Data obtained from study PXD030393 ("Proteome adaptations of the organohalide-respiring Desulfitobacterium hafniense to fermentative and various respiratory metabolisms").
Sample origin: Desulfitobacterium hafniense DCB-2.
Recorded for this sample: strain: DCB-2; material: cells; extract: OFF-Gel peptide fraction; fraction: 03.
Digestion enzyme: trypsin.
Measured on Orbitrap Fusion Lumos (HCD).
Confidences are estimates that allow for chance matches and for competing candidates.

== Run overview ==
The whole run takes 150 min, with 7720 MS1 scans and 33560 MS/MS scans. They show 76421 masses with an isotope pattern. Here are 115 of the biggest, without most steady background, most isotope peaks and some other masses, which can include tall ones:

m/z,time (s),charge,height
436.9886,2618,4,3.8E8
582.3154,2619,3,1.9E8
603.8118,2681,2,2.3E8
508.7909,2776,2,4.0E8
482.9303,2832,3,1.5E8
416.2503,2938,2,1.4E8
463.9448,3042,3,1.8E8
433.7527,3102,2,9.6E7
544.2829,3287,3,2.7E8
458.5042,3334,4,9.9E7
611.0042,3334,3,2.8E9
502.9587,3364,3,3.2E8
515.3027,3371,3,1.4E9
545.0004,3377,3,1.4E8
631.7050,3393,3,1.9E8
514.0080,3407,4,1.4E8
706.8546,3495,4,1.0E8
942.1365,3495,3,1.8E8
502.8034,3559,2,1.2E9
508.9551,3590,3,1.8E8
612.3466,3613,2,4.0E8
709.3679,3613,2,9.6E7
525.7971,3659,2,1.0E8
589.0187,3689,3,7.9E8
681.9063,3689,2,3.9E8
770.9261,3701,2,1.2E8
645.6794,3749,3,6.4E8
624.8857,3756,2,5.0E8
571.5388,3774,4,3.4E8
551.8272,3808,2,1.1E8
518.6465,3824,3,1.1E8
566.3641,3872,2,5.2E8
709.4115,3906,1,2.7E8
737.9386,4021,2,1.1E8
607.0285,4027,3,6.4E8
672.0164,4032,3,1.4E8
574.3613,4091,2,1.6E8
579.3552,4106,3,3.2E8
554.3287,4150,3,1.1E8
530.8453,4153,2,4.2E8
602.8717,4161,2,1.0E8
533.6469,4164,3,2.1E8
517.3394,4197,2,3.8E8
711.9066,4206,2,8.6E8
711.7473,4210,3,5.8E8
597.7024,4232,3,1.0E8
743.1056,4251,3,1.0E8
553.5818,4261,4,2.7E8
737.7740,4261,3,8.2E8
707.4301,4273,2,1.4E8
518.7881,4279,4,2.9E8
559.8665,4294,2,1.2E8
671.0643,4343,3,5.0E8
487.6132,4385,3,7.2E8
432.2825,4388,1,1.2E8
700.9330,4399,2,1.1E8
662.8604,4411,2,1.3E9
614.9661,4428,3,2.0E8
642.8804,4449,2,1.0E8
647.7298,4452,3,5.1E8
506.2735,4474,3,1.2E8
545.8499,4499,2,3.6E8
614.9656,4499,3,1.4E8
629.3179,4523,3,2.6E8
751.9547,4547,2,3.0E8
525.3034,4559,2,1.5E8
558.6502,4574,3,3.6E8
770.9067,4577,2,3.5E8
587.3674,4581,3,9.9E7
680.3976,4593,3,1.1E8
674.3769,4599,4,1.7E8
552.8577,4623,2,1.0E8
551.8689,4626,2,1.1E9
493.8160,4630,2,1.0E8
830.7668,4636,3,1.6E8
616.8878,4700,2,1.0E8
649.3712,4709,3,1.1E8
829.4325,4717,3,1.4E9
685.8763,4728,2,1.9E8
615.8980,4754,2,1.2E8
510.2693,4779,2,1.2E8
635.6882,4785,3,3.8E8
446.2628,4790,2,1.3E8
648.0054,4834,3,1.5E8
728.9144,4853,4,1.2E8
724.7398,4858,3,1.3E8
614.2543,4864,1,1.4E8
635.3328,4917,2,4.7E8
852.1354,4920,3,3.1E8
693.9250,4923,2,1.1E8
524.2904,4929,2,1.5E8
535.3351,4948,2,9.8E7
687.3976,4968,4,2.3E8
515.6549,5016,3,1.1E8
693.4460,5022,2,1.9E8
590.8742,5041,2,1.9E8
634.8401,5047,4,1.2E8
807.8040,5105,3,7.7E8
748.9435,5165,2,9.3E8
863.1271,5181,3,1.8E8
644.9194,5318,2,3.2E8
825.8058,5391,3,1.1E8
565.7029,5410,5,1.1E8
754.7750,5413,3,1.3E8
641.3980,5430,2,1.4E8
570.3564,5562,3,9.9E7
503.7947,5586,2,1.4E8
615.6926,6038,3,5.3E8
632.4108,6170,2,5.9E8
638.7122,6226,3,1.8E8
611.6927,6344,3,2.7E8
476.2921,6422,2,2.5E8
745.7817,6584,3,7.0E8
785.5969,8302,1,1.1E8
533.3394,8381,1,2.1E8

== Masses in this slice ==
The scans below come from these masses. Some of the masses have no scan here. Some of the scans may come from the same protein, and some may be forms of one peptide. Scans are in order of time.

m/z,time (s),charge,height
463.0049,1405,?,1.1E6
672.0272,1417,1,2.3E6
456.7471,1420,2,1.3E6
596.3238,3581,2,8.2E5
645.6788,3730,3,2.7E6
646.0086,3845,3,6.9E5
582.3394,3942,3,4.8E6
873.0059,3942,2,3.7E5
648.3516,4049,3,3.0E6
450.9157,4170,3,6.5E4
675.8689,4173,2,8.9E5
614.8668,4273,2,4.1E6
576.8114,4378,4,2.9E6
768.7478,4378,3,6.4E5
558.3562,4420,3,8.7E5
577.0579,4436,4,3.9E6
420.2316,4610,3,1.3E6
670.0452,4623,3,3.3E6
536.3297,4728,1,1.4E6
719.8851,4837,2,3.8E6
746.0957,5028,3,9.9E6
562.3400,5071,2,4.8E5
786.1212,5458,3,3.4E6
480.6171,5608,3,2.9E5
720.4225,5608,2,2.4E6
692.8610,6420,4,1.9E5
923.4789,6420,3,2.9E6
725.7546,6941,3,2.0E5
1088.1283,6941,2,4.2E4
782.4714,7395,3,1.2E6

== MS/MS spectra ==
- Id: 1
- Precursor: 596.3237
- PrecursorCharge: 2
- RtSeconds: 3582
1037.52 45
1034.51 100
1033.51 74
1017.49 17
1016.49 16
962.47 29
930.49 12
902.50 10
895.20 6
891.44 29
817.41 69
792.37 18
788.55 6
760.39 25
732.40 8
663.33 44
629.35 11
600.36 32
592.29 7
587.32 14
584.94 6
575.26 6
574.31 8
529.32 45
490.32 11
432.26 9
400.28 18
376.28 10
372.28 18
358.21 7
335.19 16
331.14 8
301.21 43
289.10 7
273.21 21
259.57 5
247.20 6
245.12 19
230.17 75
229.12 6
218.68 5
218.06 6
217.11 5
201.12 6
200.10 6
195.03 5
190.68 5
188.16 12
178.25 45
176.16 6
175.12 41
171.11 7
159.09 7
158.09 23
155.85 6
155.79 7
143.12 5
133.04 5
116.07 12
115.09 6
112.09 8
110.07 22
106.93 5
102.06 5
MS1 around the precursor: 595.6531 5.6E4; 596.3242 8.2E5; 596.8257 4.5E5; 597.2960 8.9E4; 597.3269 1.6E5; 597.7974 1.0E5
Top candidate: [TMT6plex]-AVEAC[Carbamidomethyl]GLSR [secure]
Explained peaks: 102.06 = E immonium, 112.09 = R-NH3 immonium, 133.04 = C(cam) immonium, 143.12 = internal-GL-CO, 158.09 = y1-NH3+, 171.11 = internal-GL, 175.12 = y1+, 201.12 = internal-LS, 218.06 = internal-C[Carbamidomethyl]G, 229.12 = internal-VE, 230.17 = tag ion, 245.12 = y2-NH3+, 273.21 = a1+, 289.10 = internal-AC[Carbamidomethyl]G, 301.21 = b1+, 331.14 = internal-C[Carbamidomethyl]GL, 358.21 = y3-NH3+, 372.28 = a2+, 400.28 = b2+, 432.26 = y4+, 529.32 = b3+, 575.26 = y5-NH3+, 587.32 = precursor-H2O++, 592.29 = y5+, 600.36 = b4+, 663.33 = y6+, 732.40 = a5+, 760.39 = b5+, 792.37 = y7+, 817.41 = b6+, 891.44 = y8+, 902.50 = a7+, 930.49 = b7+

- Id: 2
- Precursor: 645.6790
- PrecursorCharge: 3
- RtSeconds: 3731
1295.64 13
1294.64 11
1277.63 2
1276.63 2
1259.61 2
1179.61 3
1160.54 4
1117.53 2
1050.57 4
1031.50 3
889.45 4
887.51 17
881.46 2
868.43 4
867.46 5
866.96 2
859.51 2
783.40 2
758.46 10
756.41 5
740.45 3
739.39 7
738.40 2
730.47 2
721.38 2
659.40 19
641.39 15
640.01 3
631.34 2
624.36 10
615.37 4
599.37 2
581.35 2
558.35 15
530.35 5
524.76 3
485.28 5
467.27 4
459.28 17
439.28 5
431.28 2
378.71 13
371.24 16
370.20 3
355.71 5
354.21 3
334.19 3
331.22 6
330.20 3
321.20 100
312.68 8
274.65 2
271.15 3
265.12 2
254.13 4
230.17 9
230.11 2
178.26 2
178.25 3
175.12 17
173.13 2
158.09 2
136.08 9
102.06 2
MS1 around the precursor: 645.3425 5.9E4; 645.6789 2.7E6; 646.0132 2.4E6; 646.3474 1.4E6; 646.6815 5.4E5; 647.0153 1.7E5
Top candidate: [TMT6plex]-TQVTVEYEDNRPVR [secure]
Explained peaks: 102.06 = E immonium, 136.08 = Y immonium, 158.09 = y1-NH3+, 175.12 = y1+, 230.17 = tag ion, 271.15 = internal-NR, 312.68 = y5-NH3++, 321.20 = y5++, 331.22 = b1+, 354.21 = y3-NH3+, 370.20 = y6-NH3++, 371.24 = y3+, 378.71 = y6++, 431.28 = a2+, 459.28 = b2+, 467.27 = internal-NRPV, 524.76 = y8++, 530.35 = a3+, 558.35 = b3+, 624.36 = y5-NH3+, 640.01 = precursor-NH3+++, 641.39 = y5+, 659.40 = b4+, 730.47 = a5+, 738.40 = y6-H2O+, 739.39 = y6-NH3+, 740.45 = b5-H2O+, 756.41 = y6+, 758.46 = b5+, 859.51 = a6+, 868.43 = y7-NH3+, 887.51 = b6+, 1031.50 = y8-NH3+, 1050.57 = b7+, 1160.54 = y9-NH3+, 1179.61 = b8+, 1259.61 = y10-NH3+, 1276.63 = y10+, 1277.63 = y10+ isotope, 1294.64 = b9+, 1295.64 = b9+ isotope

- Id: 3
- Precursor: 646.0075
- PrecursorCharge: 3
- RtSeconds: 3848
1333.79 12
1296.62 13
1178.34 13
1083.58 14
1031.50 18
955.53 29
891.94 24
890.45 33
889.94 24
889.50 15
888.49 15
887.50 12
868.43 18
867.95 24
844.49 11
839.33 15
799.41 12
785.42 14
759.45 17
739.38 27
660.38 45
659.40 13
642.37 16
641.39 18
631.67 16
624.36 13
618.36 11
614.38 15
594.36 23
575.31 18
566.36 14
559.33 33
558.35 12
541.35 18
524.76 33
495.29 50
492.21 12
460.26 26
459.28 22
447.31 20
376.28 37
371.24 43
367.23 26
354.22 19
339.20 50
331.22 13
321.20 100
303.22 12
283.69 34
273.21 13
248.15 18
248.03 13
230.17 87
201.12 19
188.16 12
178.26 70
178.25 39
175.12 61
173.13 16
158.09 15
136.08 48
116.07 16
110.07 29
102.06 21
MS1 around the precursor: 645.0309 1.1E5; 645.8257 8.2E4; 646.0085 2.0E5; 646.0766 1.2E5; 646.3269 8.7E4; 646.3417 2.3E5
Compared with scan 2, the neutral mass is about 0.99 Da heavier. Shared peaks include scan 2's b1+, y1+, y3+, y5+, y5++ and y8++. Moved by the same mass: scan 2's b2+ to 460.26, b3+ to 559.33, b4+ to 660.38, b5+ to 759.45, b6+ to 888.49.
Top candidate: [TMT6plex]-TQ[Deamidated]VTVEYEDNRPVR [probable]
Explained peaks: 102.06 = E immonium, 136.08 = Y immonium, 158.09 = y1-NH3+, 175.12 = y1+, 230.17 = tag ion, 303.22 = a1+, 321.20 = y5++, 331.22 = b1+, 354.22 = y3-NH3+, 371.24 = y3+, 460.26 = b2+, 524.76 = y8++, 559.33 = b3+, 624.36 = y5-NH3+, 641.39 = y5+, 642.37 = b4-H2O+, 660.38 = b4+, 739.38 = y6-NH3+, 759.45 = b5+, 868.43 = y7-NH3+, 888.49 = b6+, 889.50 = b6+ isotope, 1031.50 = y8-NH3+

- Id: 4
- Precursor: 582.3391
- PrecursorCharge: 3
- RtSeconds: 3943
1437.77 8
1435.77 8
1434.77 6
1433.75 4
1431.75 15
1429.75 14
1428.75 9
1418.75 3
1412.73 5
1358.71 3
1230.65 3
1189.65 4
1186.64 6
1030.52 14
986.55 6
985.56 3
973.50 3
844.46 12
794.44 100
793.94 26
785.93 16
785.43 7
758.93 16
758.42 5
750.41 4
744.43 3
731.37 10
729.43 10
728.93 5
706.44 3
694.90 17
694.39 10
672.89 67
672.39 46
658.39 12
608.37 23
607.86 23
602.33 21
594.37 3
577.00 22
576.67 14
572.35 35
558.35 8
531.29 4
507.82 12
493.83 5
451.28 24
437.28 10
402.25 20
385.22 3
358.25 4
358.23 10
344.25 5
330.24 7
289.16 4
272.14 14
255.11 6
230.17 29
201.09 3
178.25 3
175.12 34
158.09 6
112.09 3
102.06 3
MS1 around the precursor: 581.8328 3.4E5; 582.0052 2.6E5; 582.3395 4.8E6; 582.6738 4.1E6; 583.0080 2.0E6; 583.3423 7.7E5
Top candidate: [TMT6plex]-QK[TMT6plex]GELEAEINR [secure]
Explained peaks: 102.06 = E immonium, 112.09 = R-NH3 immonium, 158.09 = y1-NH3+, 175.12 = y1+, 201.09 = internal-EA, 230.17 = tag ion, 272.14 = y2-NH3+, 289.16 = y2+, 330.24 = a1+, 358.23 = b1+, 358.25 = b2++, 385.22 = y3-NH3+, 402.25 = y3+, 451.28 = b4++, 507.82 = b5++, 531.29 = y4+, 572.35 = b6++, 576.67 = precursor-NH3+++, 577.00 = precursor-NH3+++ isotope, 602.33 = y5+, 607.86 = b7++, 608.37 = b7++ isotope, 672.39 = b8++, 672.89 = b8++ isotope, 694.39 = y10++, 694.90 = y10++ isotope, 728.93 = b9++, 731.37 = y6+, 844.46 = y7+, 973.50 = y8+, 1030.52 = y9+

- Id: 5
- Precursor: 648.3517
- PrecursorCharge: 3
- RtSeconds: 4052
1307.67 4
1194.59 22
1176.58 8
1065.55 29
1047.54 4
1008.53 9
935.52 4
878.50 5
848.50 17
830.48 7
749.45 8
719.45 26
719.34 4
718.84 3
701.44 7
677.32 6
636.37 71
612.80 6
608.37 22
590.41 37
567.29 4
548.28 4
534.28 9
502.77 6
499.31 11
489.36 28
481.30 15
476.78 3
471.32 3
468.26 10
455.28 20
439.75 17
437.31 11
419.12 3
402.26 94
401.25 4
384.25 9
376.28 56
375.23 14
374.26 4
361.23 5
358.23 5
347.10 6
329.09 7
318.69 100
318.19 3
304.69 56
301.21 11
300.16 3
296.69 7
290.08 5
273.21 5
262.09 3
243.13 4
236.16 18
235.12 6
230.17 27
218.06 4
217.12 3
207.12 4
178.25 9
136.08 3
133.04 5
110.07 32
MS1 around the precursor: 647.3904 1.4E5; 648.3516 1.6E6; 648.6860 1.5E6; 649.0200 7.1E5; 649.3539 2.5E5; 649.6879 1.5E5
Top candidate: [TMT6plex]-ATPHIEGC[Carbamidomethyl]EETIK[TMT6plex] [secure]
Explained peaks: 110.07 = H immonium, 133.04 = C(cam) immonium, 207.12 = internal-PH-CO, 218.06 = internal-GC[Carbamidomethyl], 230.17 = tag ion, 235.12 = internal-PH, 243.13 = internal-IE, 262.09 = internal-C[Carbamidomethyl]E-CO, 273.21 = a1+, 290.08 = internal-C[Carbamidomethyl]E, 300.16 = internal-IEG, 301.21 = b1+, 318.69 = b4++, 329.09 = internal-EGC[Carbamidomethyl]-H2O, 347.10 = internal-EGC[Carbamidomethyl], 374.26 = a2+, 375.23 = b5++, 376.28 = y1+, 384.25 = b2-H2O+, 402.26 = b2+, 419.12 = internal-C[Carbamidomethyl]EE, 439.75 = b6++, 468.26 = b7++, 471.32 = a3+, 481.30 = b3-H2O+, 489.36 = y2+, 499.31 = b3+, 548.28 = b8++, 590.41 = y3+, 608.37 = a4+, 612.80 = b9++, 636.37 = b4+, 677.32 = b10++, 701.44 = y4-H2O+, 718.84 = b11-H2O++, 719.34 = b11-H2O++ isotope, 719.45 = y4+, 749.45 = b5+, 830.48 = y5-H2O+, 848.50 = y5+, 878.50 = b6+, 935.52 = b7+, 1008.53 = y6+, 1047.54 = y7-H2O+, 1065.55 = y7+, 1176.58 = y8-H2O+, 1194.59 = y8+, 1307.67 = y9+

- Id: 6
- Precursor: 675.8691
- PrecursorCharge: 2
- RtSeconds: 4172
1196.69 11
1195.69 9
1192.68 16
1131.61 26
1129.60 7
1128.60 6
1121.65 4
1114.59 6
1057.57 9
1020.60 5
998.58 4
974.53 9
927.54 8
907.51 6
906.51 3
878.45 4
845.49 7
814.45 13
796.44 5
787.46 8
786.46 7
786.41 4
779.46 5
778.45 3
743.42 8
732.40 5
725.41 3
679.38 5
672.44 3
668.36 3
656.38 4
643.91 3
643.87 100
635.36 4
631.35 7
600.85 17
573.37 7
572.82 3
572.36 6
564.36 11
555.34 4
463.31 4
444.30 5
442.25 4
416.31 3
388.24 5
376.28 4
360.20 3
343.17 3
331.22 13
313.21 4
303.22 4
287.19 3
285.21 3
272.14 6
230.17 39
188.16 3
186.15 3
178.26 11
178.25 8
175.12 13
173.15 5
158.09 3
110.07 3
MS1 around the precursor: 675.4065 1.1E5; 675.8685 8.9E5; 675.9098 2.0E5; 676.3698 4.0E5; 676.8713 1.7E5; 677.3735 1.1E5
Top candidate: [TMT6plex]-M[Oxidation]ELTSAIANR [probable]
Explained peaks: 158.09 = y1-NH3+, 175.12 = y1+, 230.17 = tag ion, 272.14 = y2-NH3+, 343.17 = y3-NH3+, 360.20 = y3+, 442.25 = b2-CH4SO+, 555.34 = b3-CH4SO+, 631.35 = y6+, 643.87 = precursor-CH4SO++, 656.38 = b4-CH4SO+, 732.40 = y7+, 743.42 = b5-CH4SO+, 814.45 = b6-CH4SO+, 845.49 = y8+, 878.45 = b6+, 927.54 = b7-CH4SO+, 974.53 = y9+, 998.58 = b8-CH4SO+
Looks chimeric with: [TMT6plex]-TIQVDTSK[TMT6plex] [z=2] - 376.28 = y1+, 444.30 = b2+, 463.31 = y2+, 564.36 = y3+, 572.36 = b3+, 679.38 = y4+, 778.45 = y5+, 786.46 = b5+, 906.51 = y6+

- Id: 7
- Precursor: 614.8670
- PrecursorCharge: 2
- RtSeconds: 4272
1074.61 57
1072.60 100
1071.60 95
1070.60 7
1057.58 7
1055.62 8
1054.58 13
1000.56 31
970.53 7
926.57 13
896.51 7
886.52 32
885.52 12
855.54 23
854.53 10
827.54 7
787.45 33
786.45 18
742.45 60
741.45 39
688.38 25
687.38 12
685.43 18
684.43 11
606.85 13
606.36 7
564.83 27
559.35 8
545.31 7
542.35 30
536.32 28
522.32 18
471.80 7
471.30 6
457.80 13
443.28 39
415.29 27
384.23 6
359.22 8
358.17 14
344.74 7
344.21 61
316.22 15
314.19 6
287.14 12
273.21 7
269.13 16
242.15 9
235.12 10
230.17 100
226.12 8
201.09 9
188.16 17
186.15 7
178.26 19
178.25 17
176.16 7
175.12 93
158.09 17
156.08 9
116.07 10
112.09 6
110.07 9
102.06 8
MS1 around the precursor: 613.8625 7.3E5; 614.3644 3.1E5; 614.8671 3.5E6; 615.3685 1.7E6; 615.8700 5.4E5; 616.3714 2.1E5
Top candidate: [TMT6plex]-NVVAAGLAER [secure]
Explained peaks: 102.06 = E immonium, 112.09 = R-NH3 immonium, 158.09 = y1-NH3+, 175.12 = y1+, 230.17 = tag ion, 242.15 = internal-VAA, 287.14 = y2-NH3+, 316.22 = a1+, 344.21 = b1+, 358.17 = y3-NH3+, 415.29 = a2+, 443.28 = b2+, 542.35 = b3+, 545.31 = y5+, 684.43 = b5+, 687.38 = y7+, 741.45 = b6+, 786.45 = y8+, 854.53 = b7+, 885.52 = y9+

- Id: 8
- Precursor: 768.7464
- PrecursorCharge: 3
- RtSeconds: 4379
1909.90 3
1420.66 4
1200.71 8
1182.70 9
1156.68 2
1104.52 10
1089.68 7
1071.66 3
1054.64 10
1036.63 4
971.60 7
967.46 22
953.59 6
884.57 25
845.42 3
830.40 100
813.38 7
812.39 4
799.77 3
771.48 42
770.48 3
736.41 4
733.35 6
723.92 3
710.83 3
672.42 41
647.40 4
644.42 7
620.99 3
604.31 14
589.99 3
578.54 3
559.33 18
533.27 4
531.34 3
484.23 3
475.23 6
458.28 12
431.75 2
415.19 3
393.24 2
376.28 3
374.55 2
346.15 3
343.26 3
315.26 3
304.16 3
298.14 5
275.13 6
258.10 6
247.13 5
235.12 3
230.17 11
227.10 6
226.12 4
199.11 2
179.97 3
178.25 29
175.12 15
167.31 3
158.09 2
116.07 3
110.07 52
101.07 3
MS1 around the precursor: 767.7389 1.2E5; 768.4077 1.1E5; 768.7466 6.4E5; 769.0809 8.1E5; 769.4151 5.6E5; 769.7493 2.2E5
Top candidate: [TMT6plex]-IDTIVISTQHHPEATQER [secure]
Explained peaks: 101.07 = Q immonium, 110.07 = H immonium, 158.09 = y1-NH3+, 175.12 = y1+, 199.11 = internal-PE-CO, 227.10 = internal-PE, 230.17 = tag ion, 235.12 = internal-HP, 247.13 = internal-HH-CO, 275.13 = internal-HH, 298.14 = internal-PEA, 304.16 = y2+, 315.26 = a1+, 343.26 = b1+, 415.19 = y3-NH3+, 458.28 = b2+, 475.23 = y8-H2O++, 484.23 = y8++, 531.34 = a3+, 533.27 = y4+, 559.33 = b3+, 604.31 = y5+, 644.42 = a4+, 672.42 = b4+, 710.83 = y12++, 733.35 = y6+, 771.48 = b5+, 812.39 = y7-H2O+, 813.38 = y7-NH3+, 830.40 = y7+, 884.57 = b6+, 953.59 = b7-H2O+, 967.46 = y8+, 971.60 = b7+, 1054.64 = b8-H2O+, 1104.52 = y9+, 1182.70 = b9-H2O+, 1200.71 = b9+, 1420.66 = y12+

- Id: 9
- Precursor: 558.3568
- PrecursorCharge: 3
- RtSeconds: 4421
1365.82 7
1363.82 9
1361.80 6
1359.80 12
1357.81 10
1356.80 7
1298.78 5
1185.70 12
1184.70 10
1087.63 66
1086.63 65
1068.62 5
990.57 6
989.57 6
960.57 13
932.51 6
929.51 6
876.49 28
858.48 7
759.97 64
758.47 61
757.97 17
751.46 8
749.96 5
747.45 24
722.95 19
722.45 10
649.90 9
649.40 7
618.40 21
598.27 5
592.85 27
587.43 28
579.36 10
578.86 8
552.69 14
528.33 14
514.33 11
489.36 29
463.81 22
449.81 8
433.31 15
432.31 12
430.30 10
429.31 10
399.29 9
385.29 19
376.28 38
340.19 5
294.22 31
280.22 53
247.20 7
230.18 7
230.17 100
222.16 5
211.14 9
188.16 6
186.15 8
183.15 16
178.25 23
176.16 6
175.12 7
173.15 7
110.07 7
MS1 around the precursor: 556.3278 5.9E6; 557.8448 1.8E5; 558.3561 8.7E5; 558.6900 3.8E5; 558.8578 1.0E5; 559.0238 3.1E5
Top candidate: [TMT6plex]-K[TMT6plex]PIEEELK[TMT6plex] [secure]
Explained peaks: 230.17 = tag ion, 294.22 = b1++, 340.19 = internal-PIE, 376.28 = y1+, 399.29 = b3++, 463.81 = b4++, 489.36 = y2+, 528.33 = b5++, 587.43 = b1+, 592.85 = b6++, 598.27 = internal-PIEEE, 618.40 = y3+, 649.40 = b7++, 649.90 = b7++ isotope, 747.45 = y4+, 858.48 = y5-H2O+, 876.49 = y5+, 989.57 = y6+, 990.57 = y6+ isotope, 1068.62 = y7-H2O+, 1086.63 = y7+, 1087.63 = y7+ isotope, 1184.70 = b6+, 1185.70 = b6+ isotope

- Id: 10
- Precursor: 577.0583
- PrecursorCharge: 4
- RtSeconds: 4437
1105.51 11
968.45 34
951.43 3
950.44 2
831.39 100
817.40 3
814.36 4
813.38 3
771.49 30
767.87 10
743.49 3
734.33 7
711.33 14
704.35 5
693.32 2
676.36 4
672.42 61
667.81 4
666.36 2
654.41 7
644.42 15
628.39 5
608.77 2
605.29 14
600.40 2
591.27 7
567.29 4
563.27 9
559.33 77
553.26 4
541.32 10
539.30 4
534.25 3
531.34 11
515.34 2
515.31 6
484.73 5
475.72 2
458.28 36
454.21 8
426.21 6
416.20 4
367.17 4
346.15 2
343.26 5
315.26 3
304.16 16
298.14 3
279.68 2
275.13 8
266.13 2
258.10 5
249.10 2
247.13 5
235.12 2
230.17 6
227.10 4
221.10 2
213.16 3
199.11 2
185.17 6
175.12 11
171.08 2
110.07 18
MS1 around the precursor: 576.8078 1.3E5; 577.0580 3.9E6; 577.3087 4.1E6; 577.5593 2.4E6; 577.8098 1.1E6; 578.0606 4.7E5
Compared with scan 8, the neutral mass is about 0.99 Da heavier. The peaks in common include that scan's b1+, b2+, b3+, b4+, b5+, y1+ and y2+. Moved by the same mass: scan 8's y4+ to 534.25, y5+ to 605.29, y6+ to 734.33, y7+ to 831.39, y8+ to 968.45.
Top candidate: [TMT6plex]-IDTIVISTQHHPEATQ[Deamidated]ER [secure]
Explained peaks: 110.07 = H immonium, 175.12 = y1+, 185.17 = internal-IV-CO, 199.11 = internal-PE-CO, 213.16 = internal-IV, 227.10 = internal-PE, 230.17 = tag ion, 235.12 = internal-HP, 247.13 = internal-HH-CO, 266.13 = internal-QH, 275.13 = internal-HH, 298.14 = internal-PEA, 304.16 = y2+, 315.26 = a1+, 343.26 = b1+, 367.17 = internal-TQH, 416.20 = y7++, 454.21 = internal-STQH, 458.28 = b2+, 475.72 = y8-H2O++, 484.73 = y8++, 531.34 = a3+, 534.25 = y4+, 541.32 = b3-H2O+, 553.26 = y9++, 559.33 = b3+, 605.29 = y5+, 608.77 = y10-NH3++, 644.42 = a4+, 654.41 = b4-H2O+, 667.81 = y11++, 672.42 = b4+, 711.33 = y12++, 734.33 = y6+, 743.49 = a5+, 767.87 = y13++, 771.49 = b5+, 813.38 = y7-H2O+, 814.36 = y7-NH3+, 817.40 = y14++, 831.39 = y7+, 950.44 = y8-H2O+, 951.43 = y8-NH3+, 968.45 = y8+, 1105.51 = y9+

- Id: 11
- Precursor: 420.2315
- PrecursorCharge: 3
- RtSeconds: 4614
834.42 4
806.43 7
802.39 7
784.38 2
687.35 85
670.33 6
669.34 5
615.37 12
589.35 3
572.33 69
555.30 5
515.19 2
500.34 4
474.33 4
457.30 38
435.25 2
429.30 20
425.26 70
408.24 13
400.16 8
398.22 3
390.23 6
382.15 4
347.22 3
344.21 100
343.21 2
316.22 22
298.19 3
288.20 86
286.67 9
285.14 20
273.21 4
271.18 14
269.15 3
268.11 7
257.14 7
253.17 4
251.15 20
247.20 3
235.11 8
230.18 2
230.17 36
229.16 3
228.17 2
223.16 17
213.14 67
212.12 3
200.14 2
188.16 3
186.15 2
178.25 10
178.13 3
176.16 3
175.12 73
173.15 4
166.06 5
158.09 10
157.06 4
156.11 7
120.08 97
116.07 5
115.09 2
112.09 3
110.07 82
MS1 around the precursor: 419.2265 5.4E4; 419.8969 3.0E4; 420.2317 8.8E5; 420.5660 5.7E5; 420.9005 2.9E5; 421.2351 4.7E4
Top candidate: [TMT6plex]-NLDDFHLR [secure]
Explained peaks: 110.07 = H immonium, 112.09 = R-NH3 immonium, 120.08 = F immonium, 158.09 = y1-NH3+, 175.12 = y1+, 213.14 = y3++, 223.16 = internal-HL-CO, 230.17 = tag ion, 251.15 = internal-HL, 257.14 = internal-FH-CO, 271.18 = y2-NH3+, 285.14 = internal-FH, 286.67 = y4++, 288.20 = y2+, 316.22 = a1+, 344.21 = b1+, 398.22 = internal-FHL, 400.16 = internal-DFH, 408.24 = y3-NH3+, 425.26 = y3+, 429.30 = a2+, 457.30 = b2+, 515.19 = internal-DDFH, 555.30 = b3-NH3+, 572.33 = b3+, 669.34 = b4-H2O+, 670.33 = b4-NH3+, 687.35 = b4+, 784.38 = y6-H2O+, 802.39 = y6+, 806.43 = a5+, 834.42 = b5+

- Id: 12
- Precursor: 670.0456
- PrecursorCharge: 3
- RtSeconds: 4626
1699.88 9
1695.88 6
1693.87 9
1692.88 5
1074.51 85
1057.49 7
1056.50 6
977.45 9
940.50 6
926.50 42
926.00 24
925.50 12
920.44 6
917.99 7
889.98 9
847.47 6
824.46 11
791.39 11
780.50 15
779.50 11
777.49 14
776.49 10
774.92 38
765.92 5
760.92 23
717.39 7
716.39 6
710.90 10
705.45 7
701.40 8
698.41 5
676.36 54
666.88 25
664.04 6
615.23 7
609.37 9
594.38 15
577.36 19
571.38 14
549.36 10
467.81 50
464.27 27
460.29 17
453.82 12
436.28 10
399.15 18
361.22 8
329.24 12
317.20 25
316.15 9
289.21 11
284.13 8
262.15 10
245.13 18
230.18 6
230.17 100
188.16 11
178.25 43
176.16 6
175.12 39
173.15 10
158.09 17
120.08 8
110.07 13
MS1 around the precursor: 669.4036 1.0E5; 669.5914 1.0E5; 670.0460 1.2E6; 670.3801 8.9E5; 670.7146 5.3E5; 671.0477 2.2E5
Top candidate: [TMT6plex]-SFLK[TMT6plex]PGEDSEVVSR [secure]
Explained peaks: 120.08 = F immonium, 158.09 = y1-NH3+, 175.12 = y1+, 230.17 = tag ion, 245.13 = y2-NH3+, 262.15 = y2+, 284.13 = internal-PGE, 289.21 = a1+, 316.15 = internal-SEV, 317.20 = b1+, 361.22 = y3+, 399.15 = internal-PGED, 436.28 = a2+, 460.29 = y4+, 464.27 = b2+, 467.81 = b4++, 549.36 = a3+, 577.36 = b3+, 609.37 = b7++, 615.23 = internal-PGEDSE, 664.04 = precursor-H2O+++, 666.88 = b8++, 676.36 = y6+, 701.40 = b9-H2O++, 716.39 = y11++, 765.92 = b10-H2O++, 774.92 = b10++, 791.39 = y7+, 824.46 = b11++, 920.44 = y8+, 977.45 = y9+, 1056.50 = y10-H2O+, 1057.49 = y10-NH3+, 1074.51 = y10+

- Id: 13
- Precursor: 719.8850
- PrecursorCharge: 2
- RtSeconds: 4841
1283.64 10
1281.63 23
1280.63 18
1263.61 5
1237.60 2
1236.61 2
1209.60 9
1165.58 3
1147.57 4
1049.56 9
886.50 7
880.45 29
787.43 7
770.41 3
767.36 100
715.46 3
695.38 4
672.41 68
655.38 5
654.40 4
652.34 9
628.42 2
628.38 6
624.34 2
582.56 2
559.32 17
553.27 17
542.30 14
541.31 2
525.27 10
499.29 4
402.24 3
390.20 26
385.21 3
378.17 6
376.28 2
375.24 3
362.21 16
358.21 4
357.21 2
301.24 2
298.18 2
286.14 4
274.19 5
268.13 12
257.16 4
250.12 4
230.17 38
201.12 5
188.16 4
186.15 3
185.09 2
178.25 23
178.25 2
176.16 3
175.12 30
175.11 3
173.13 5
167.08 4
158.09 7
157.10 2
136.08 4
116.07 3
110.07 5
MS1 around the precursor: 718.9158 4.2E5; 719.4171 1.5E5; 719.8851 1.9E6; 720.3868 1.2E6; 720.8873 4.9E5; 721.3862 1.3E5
Top candidate: [TMT6plex]-C[Carbamidomethyl]YVDIPSTVR [secure]
Explained peaks: 136.08 = Y immonium, 157.10 = internal-PS-CO, 158.09 = y1-NH3+, 167.08 = internal-PS-H2O, 173.13 = internal-TV-CO, 175.12 = y1+, 185.09 = internal-PS, 201.12 = internal-TV, 230.17 = tag ion, 257.16 = y2-NH3+, 268.13 = internal-PST-H2O, 274.19 = y2+, 286.14 = internal-PST, 298.18 = internal-IPS, 358.21 = y3-NH3+, 362.21 = a1+, 375.24 = y3+, 378.17 = internal-YVD, 385.21 = internal-PSTV, 390.20 = b1+, 525.27 = a2+, 541.31 = y5-H2O+, 542.30 = y5-NH3+, 553.27 = b2+, 559.32 = y5+, 624.34 = a3+, 652.34 = b3+, 654.40 = y6-H2O+, 655.38 = y6-NH3+, 672.41 = y6+, 767.36 = b4+, 770.41 = y7-NH3+, 787.43 = y7+, 880.45 = b5+, 886.50 = y8+, 1049.56 = y9+, 1147.57 = b8-H2O+, 1165.58 = b8+

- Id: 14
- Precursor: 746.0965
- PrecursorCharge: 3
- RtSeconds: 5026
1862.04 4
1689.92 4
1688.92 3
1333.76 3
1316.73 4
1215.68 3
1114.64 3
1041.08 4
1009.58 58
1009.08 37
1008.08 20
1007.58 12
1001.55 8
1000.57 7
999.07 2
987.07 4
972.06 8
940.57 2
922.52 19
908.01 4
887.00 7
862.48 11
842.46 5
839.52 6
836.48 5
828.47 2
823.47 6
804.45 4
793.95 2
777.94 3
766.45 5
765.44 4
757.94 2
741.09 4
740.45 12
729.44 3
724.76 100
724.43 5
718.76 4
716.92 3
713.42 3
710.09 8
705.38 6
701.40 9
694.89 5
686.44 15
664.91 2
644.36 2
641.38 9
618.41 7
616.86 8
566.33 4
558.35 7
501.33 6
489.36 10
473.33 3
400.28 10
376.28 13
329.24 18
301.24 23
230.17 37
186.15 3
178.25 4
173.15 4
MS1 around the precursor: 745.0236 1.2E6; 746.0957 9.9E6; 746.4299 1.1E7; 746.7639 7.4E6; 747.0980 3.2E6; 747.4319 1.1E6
Top candidate: [TMT6plex]-VATGM[Oxidation]VVTTIRDEEIK[TMT6plex] [secure]
Explained peaks: 230.17 = tag ion, 301.24 = a1+, 329.24 = b1+, 376.28 = y1+, 400.28 = b2+, 473.33 = a3+, 489.36 = y2+, 501.33 = b3+, 558.35 = b4+, 566.33 = y7++, 616.86 = y8++, 618.41 = y3+, 641.38 = b5-CH4SO+, 705.38 = b5+, 716.92 = y10++, 724.76 = precursor-CH4SO+++, 729.44 = y4-H2O+, 740.45 = b6-CH4SO+, 757.94 = y11-NH3++, 766.45 = y11++, 804.45 = b6+, 839.52 = b7-CH4SO+, 862.48 = y5+, 940.57 = b8-CH4SO+, 1000.57 = y6-H2O+, 1001.55 = y6-NH3+, 1114.64 = y7-NH3+, 1215.68 = y8-NH3+, 1316.73 = y9-NH3+, 1333.76 = y9+

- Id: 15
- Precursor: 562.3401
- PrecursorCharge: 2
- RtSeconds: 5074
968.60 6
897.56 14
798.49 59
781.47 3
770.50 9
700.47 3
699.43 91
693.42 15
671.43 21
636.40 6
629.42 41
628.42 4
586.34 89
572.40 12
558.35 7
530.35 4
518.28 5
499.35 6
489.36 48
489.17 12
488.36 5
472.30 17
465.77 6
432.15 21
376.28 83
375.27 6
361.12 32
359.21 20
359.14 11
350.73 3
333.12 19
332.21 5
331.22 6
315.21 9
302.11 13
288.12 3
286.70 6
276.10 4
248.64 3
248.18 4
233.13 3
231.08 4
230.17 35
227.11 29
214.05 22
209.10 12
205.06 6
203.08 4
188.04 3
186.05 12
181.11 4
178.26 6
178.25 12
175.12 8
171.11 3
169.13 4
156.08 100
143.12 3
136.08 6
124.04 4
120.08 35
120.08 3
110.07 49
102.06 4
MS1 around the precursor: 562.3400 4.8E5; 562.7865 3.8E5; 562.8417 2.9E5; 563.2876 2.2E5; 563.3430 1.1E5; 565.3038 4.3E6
Top candidate: [TMT6plex]-ELNLVVAH [secure]
Explained peaks: 102.06 = E immonium, 110.07 = H immonium, 143.12 = internal-VA-CO, 156.08 = y1+, 171.11 = internal-VA, 209.10 = y2-H2O+, 227.11 = y2+, 230.17 = tag ion, 331.22 = a1+, 359.21 = b1+, 472.30 = b2+, 558.35 = a3+, 586.34 = b3+, 671.43 = a4+, 699.43 = b4+, 770.50 = a5+, 781.47 = b5-NH3+, 798.49 = b5+, 897.56 = b6+, 968.60 = b7+

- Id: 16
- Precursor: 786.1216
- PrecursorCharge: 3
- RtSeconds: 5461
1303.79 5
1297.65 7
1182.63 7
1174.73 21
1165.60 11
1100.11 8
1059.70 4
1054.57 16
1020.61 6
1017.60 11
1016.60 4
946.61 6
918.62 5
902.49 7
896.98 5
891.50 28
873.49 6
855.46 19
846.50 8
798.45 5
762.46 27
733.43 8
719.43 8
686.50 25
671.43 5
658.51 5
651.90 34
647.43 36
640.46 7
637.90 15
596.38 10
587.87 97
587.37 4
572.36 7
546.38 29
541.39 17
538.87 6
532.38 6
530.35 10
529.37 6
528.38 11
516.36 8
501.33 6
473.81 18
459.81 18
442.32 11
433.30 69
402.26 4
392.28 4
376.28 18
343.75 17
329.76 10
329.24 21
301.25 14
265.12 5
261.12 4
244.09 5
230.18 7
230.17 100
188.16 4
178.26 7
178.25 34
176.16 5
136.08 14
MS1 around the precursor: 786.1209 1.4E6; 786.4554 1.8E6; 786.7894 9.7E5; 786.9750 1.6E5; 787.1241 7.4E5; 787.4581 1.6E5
Top candidate: [TMT6plex]-VK[TMT6plex]PYLDQYEDTLGK[TMT6plex] [secure]
Explained peaks: 136.08 = Y immonium, 230.17 = tag ion, 244.09 = internal-DQ, 261.12 = internal-PY, 301.25 = a1+, 329.24 = b1+, 343.75 = b2++, 376.28 = y1+, 392.28 = b3++, 433.30 = y2+, 473.81 = b4++, 528.38 = y3-H2O+, 530.35 = b5++, 546.38 = y3+, 587.87 = b6++, 647.43 = y4+, 651.90 = b7++, 658.51 = a2+, 686.50 = b2+, 733.43 = b8++, 762.46 = y5+, 855.46 = b10++, 873.49 = y6-H2O+, 891.50 = y6+, 896.98 = b11-H2O++, 918.62 = a4+, 946.61 = b4+, 1054.57 = y7+, 1059.70 = b5+, 1165.60 = y8-NH3+, 1174.73 = b6+, 1182.63 = y8+, 1297.65 = y9+

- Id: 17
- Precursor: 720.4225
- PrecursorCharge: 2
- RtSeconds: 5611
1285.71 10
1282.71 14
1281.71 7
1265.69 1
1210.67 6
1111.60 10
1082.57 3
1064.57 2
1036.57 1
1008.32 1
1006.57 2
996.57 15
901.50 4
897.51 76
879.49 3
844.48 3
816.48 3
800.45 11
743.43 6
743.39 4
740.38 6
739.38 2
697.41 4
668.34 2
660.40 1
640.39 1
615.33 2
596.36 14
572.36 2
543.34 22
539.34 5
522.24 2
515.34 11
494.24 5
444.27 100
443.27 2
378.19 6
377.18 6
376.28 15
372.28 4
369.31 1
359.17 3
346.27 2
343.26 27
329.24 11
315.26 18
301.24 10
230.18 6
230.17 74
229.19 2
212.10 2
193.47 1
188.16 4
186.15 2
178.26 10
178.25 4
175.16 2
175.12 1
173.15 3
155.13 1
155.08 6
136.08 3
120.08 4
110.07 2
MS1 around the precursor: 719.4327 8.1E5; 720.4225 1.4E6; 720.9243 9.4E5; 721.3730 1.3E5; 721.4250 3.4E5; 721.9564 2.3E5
Top candidate: [TMT6plex]-VDVPGFGYK[TMT6plex] [secure]
Explained peaks: 120.08 = F immonium, 136.08 = Y immonium, 155.08 = internal-PG, 230.17 = tag ion, 301.24 = a1+, 329.24 = b1+, 359.17 = internal-PGFG, 376.28 = y1+, 444.27 = b2+, 515.34 = a3+, 522.24 = internal-PGFGY, 539.34 = y2+, 543.34 = b3+, 596.36 = y3+, 640.39 = b4+, 697.41 = b5+, 743.43 = y4+, 800.45 = y5+, 816.48 = a6+, 844.48 = b6+, 897.51 = y6+, 901.50 = b7+, 996.57 = y7+, 1036.57 = a8+, 1064.57 = b8+, 1111.60 = y8+

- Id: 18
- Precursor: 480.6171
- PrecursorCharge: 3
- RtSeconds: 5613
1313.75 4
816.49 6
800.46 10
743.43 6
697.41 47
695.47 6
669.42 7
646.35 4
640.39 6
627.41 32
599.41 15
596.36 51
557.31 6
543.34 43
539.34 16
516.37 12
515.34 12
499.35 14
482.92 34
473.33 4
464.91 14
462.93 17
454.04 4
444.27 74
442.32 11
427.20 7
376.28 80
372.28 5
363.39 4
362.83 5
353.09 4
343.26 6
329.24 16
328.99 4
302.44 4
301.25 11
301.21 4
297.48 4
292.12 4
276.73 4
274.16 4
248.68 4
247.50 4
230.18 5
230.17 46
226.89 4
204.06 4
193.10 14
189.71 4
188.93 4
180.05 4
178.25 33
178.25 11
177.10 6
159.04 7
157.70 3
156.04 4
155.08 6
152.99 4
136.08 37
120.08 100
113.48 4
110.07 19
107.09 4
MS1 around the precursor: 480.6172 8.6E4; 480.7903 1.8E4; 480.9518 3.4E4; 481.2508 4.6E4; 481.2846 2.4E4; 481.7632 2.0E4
Same neutral mass as scan 17, in a different charge state and at about the same time. Recurring here: scan 17's b3+, b4+, b5+, y1+, y2+, y3+, y4+ and y5+.
Top candidate: [TMT6plex]-VDVPGFGYK[TMT6plex] [secure]
Explained peaks: 120.08 = F immonium, 136.08 = Y immonium, 155.08 = internal-PG, 230.17 = tag ion, 301.25 = a1+, 329.24 = b1+, 376.28 = y1+, 444.27 = b2+, 515.34 = a3+, 539.34 = y2+, 543.34 = b3+, 596.36 = y3+, 640.39 = b4+, 669.42 = a5+, 697.41 = b5+, 743.43 = y4+, 800.46 = y5+

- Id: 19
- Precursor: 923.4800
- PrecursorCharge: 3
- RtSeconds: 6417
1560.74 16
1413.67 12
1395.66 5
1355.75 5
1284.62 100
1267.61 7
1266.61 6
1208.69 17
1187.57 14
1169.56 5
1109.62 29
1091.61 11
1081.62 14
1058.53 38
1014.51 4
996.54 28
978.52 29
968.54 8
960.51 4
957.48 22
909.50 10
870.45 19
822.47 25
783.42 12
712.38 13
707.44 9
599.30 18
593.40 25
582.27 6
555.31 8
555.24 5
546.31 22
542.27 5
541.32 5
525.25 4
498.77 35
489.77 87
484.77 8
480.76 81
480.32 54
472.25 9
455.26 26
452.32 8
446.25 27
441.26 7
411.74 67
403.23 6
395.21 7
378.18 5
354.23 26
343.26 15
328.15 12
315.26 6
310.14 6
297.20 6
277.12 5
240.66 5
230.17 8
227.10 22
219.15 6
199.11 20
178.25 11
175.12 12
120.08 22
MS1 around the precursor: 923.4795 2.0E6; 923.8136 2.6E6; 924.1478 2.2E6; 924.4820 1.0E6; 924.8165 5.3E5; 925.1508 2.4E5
Top candidate: [TMT6plex]-LHLNDSSLVFEPETSSALGFGYR [secure]
Explained peaks: 120.08 = F immonium, 175.12 = y1+, 199.11 = internal-EP-CO, 227.10 = internal-EP, 230.17 = tag ion, 240.66 = b2++, 277.12 = internal-FE, 297.20 = b3++, 310.14 = internal-PET-H2O, 315.26 = a1+, 328.15 = internal-PET, 343.26 = b1+, 354.23 = b4++, 378.18 = y3-NH3+, 395.21 = y3+, 403.23 = b5-NH3++, 411.74 = b5++, 446.25 = b6-H2O++, 452.32 = a2+, 455.26 = b6++, 480.32 = b2+, 489.77 = b7-H2O++, 498.77 = b7++, 525.25 = y4-NH3+, 542.27 = y4+, 546.31 = b8-H2O++, 555.31 = b8++, 582.27 = y5-NH3+, 593.40 = b3+, 599.30 = y5+, 707.44 = b4+, 712.38 = y6+, 783.42 = y7+, 822.47 = b5+, 870.45 = y8+, 909.50 = b6+, 957.48 = y9+, 968.54 = a7+, 978.52 = b7-H2O+, 996.54 = b7+, 1058.53 = y10+, 1081.62 = a8+, 1091.61 = b8-H2O+, 1109.62 = b8+, 1169.56 = y11-H2O+, 1187.57 = y11+, 1208.69 = b9+, 1266.61 = y12-H2O+, 1267.61 = y12-NH3+, 1284.62 = y12+, 1355.75 = b10+, 1395.66 = y13-H2O+, 1413.67 = y13+, 1560.74 = y14+

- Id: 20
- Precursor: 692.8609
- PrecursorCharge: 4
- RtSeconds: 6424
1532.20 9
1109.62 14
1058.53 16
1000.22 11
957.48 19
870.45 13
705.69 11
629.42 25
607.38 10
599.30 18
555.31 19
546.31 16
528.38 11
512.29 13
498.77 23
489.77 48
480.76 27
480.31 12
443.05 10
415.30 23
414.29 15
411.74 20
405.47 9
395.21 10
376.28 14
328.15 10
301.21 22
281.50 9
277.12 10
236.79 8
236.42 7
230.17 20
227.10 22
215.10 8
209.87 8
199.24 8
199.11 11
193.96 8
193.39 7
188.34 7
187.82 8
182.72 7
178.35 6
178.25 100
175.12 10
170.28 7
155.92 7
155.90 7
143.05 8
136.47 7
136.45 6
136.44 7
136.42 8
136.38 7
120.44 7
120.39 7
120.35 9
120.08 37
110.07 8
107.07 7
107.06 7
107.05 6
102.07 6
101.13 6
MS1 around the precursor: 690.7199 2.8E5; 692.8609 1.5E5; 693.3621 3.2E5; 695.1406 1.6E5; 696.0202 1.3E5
The same neutral mass as scan 19, at another charge and at about the same time. Recurring here: that scan's b8+, b8++, y1+, y3+, y5+, y8+, y9+ and y10+.
Top candidate: [TMT6plex]-LHLNDSSLVFEPETSSALGFGYR [probable]
Explained peaks: 110.07 = H immonium, 120.08 = F immonium, 175.12 = y1+, 230.17 = tag ion, 328.15 = internal-PET, 395.21 = y3+, 411.74 = b5++, 480.31 = b2+, 489.77 = b7-H2O++, 498.77 = b7++, 546.31 = b8-H2O++, 555.31 = b8++, 599.30 = y5+, 870.45 = y8+, 957.48 = y9+, 1058.53 = y10+, 1109.62 = b8+

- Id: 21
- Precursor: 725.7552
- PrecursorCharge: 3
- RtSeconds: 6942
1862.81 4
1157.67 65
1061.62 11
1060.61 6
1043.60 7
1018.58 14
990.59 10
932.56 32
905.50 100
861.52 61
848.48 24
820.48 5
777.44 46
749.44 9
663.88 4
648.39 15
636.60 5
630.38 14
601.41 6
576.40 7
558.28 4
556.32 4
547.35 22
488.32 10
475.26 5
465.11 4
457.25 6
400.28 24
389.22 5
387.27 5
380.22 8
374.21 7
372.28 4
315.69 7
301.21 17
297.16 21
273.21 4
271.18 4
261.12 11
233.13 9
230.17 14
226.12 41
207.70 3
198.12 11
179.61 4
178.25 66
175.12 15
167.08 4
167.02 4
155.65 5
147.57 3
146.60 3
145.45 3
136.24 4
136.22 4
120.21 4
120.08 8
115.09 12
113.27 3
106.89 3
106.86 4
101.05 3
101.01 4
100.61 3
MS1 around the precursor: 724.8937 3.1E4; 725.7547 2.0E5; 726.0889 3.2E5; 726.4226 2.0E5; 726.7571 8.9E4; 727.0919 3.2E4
Top candidate: [TMT6plex]-AVFTEAGLPQAPYITVLR [secure]
Explained peaks: 120.08 = F immonium, 175.12 = y1+, 198.12 = internal-PQ-CO, 226.12 = internal-PQ, 230.17 = tag ion, 233.13 = internal-PY-CO, 261.12 = internal-PY, 271.18 = y2-NH3+, 273.21 = a1+, 297.16 = internal-PQA, 301.21 = b1+, 372.28 = a2+, 374.21 = internal-PYI, 387.27 = y3+, 400.28 = b2+, 475.26 = internal-PYIT, 488.32 = y4+, 547.35 = b3+, 601.41 = y5+, 630.38 = b4-H2O+, 648.39 = b4+, 749.44 = a5+, 777.44 = b5+, 820.48 = a6+, 848.48 = b6+, 861.52 = y7+, 905.50 = b7+, 932.56 = y8+, 990.59 = a8+, 1018.58 = b8+, 1043.60 = y9-NH3+, 1060.61 = y9+, 1157.67 = y10+

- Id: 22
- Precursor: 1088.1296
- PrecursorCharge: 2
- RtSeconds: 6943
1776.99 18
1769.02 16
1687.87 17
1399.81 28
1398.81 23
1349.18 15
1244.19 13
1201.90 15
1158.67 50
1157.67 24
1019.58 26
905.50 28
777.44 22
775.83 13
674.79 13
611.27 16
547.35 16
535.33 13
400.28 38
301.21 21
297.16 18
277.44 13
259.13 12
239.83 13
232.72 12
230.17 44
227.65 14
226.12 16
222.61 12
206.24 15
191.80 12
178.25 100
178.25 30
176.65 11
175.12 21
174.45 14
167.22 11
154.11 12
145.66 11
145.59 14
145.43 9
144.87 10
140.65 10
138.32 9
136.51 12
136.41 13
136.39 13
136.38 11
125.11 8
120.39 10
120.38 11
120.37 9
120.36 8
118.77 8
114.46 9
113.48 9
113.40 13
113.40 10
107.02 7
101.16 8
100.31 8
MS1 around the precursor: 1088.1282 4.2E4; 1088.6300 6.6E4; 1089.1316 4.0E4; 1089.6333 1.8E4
The same neutral mass as scan 21, at another charge and at about the same time. The peaks in common include that scan's b1+, b2+, b3+, b5+, b7+, y1+ and y10+.
Top candidate: [TMT6plex]-AVFTEAGLPQAPYITVLR [probable]
Explained peaks: 175.12 = y1+, 230.17 = tag ion, 301.21 = b1+, 400.28 = b2+, 547.35 = b3+, 777.44 = b5+, 905.50 = b7+, 1157.67 = y10+, 1398.81 = y13+, 1399.81 = y13+ isotope

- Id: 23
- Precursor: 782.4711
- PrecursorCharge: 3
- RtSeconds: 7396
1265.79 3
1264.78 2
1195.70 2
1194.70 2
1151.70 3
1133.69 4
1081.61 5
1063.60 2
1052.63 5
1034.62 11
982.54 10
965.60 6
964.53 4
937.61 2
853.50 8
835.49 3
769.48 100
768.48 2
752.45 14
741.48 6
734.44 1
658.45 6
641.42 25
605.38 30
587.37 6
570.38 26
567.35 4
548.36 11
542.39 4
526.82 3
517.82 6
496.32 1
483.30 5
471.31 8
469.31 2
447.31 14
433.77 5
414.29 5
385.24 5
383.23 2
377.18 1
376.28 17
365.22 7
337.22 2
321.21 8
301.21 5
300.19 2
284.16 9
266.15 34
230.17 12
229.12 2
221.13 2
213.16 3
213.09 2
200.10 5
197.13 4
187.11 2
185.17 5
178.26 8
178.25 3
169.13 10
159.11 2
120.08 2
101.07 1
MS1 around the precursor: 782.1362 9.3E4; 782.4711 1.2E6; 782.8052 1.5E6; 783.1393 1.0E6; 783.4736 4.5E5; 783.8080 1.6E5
Top candidate: [TMT6plex]-AIGVAQPVSVLVETFGTAK[TMT6plex] [secure]
Explained peaks: 101.07 = Q immonium, 120.08 = F immonium, 159.11 = internal-VS-CO, 169.13 = internal-PV-CO, 185.17 = internal-VL-CO, 187.11 = internal-VS, 197.13 = internal-PV, 200.10 = internal-AQ, 213.16 = internal-VL, 229.12 = internal-VE, 230.17 = tag ion, 266.15 = internal-PVS-H2O, 284.16 = internal-PVS, 300.19 = internal-SVL, 301.21 = b1+, 376.28 = y1+, 377.18 = internal-FGTA, 383.23 = internal-PVSV, 414.29 = b2+, 447.31 = y2+, 471.31 = b3+, 496.32 = internal-PVSVL, 542.39 = a4+, 548.36 = y3+, 570.38 = b4+, 587.37 = y4-H2O+, 605.38 = y4+, 641.42 = b5+, 734.44 = y5-H2O+, 741.48 = a6+, 752.45 = y5+, 769.48 = b6+, 835.49 = y6-H2O+, 853.50 = y6+, 937.61 = a8+, 964.53 = y7-H2O+, 965.60 = b8+, 982.54 = y7+, 1034.62 = b9-H2O+, 1052.63 = b9+, 1063.60 = y8-H2O+, 1081.61 = y8+, 1133.69 = b10-H2O+, 1151.70 = b10+, 1194.70 = y9+, 1195.70 = y9+ isotope, 1264.78 = b11+, 1265.79 = b11+ isotope

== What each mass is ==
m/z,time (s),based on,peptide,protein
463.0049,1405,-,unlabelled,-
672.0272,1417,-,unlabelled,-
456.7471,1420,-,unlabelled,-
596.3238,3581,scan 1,[TMT6plex]-AVEAC[Carbamidomethyl]GLSR,ddl
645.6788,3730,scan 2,[TMT6plex]-TQVTVEYEDNRPVR,metK
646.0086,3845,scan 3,[TMT6plex]-TQ[Deamidated]VTVEYEDNRPVR,metK
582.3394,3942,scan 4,[TMT6plex]-QK[TMT6plex]GELEAEINR,Nuclease SbcCD subunit C (B8FW38)
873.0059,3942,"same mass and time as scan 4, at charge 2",[TMT6plex]-QK[TMT6plex]GELEAEINR,Nuclease SbcCD subunit C (B8FW38)
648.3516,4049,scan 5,[TMT6plex]-ATPHIEGC[Carbamidomethyl]EETIK[TMT6plex],polC
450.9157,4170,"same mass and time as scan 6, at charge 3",[TMT6plex]-M[Oxidation]ELTSAIANR,Methyl-accepting chemotaxis sensory transducer (B8FWL9)
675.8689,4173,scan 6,[TMT6plex]-M[Oxidation]ELTSAIANR,Methyl-accepting chemotaxis sensory transducer (B8FWL9)
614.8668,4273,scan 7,[TMT6plex]-NVVAAGLAER,metK
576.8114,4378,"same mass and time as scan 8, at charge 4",[TMT6plex]-IDTIVISTQHHPEATQER,metK
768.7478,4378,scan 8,[TMT6plex]-IDTIVISTQHHPEATQER,metK
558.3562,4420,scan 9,[TMT6plex]-K[TMT6plex]PIEEELK[TMT6plex],polC
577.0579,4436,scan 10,[TMT6plex]-IDTIVISTQHHPEATQ[Deamidated]ER,metK
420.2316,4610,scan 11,[TMT6plex]-NLDDFHLR,Metal dependent phosphohydrolase (B8G020)
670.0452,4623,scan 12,[TMT6plex]-SFLK[TMT6plex]PGEDSEVVSR,polC
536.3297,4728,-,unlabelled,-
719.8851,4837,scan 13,[TMT6plex]-C[Carbamidomethyl]YVDIPSTVR,metK
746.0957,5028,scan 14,[TMT6plex]-VATGM[Oxidation]VVTTIRDEEIK[TMT6plex],Methyl-accepting chemotaxis sensory transducer (B8FWL9)
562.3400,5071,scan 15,[TMT6plex]-ELNLVVAH,Metal dependent phosphohydrolase (B8G020)
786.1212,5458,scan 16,[TMT6plex]-VK[TMT6plex]PYLDQYEDTLGK[TMT6plex],Nuclease SbcCD subunit C (B8FW38)
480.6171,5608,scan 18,[TMT6plex]-VDVPGFGYK[TMT6plex],Extracellular solute-binding protein family 3 (B8FZM9)
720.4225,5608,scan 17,[TMT6plex]-VDVPGFGYK[TMT6plex],Extracellular solute-binding protein family 3 (B8FZM9)
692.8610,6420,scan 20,[TMT6plex]-LHLNDSSLVFEPETSSALGFGYR,lepA
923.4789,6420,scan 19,[TMT6plex]-LHLNDSSLVFEPETSSALGFGYR,lepA
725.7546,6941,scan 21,[TMT6plex]-AVFTEAGLPQAPYITVLR,ddl
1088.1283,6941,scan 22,[TMT6plex]-AVFTEAGLPQAPYITVLR,ddl
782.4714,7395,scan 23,[TMT6plex]-AIGVAQPVSVLVETFGTAK[TMT6plex],metK

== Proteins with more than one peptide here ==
- Scans 1, 21 and 22: 2 peptides of D-alanine--D-alanine ligase (ddl, B8FWD5). These scans cover residues 141-158 and 289-297 of its 361 residues.
- Scans 2, 3, 7, 8, 10, 13 and 23: 5 peptides of S-adenosylmethionine synthase (metK, B8FSB9). These scans cover residues 61-70, 178-209, 296-305 and 313-331 of its 396 residues.
- Scans 4 and 16: 2 peptides of Nuclease SbcCD subunit C (Dhaf_0760, B8FW38). These scans cover residues 288-301 and 673-683 of its 1165 residues.
- Scans 5, 9 and 12: 3 peptides of DNA polymerase III PolC-type (polC, B8FYI4). These scans cover residues 78-85, 275-288 and 818-830 of its 1447 residues.
- Scans 6 and 14: 2 peptides of Methyl-accepting chemotaxis sensory transducer (Dhaf_4516, B8FWL9). These scans cover residues 1-10 and 106-121 of its 285 residues.
- Scans 11 and 15: 2 peptides of Metal dependent phosphohydrolase (Dhaf_3058, B8G020). These scans cover residues 90-97 and 204-211 of its 352 residues.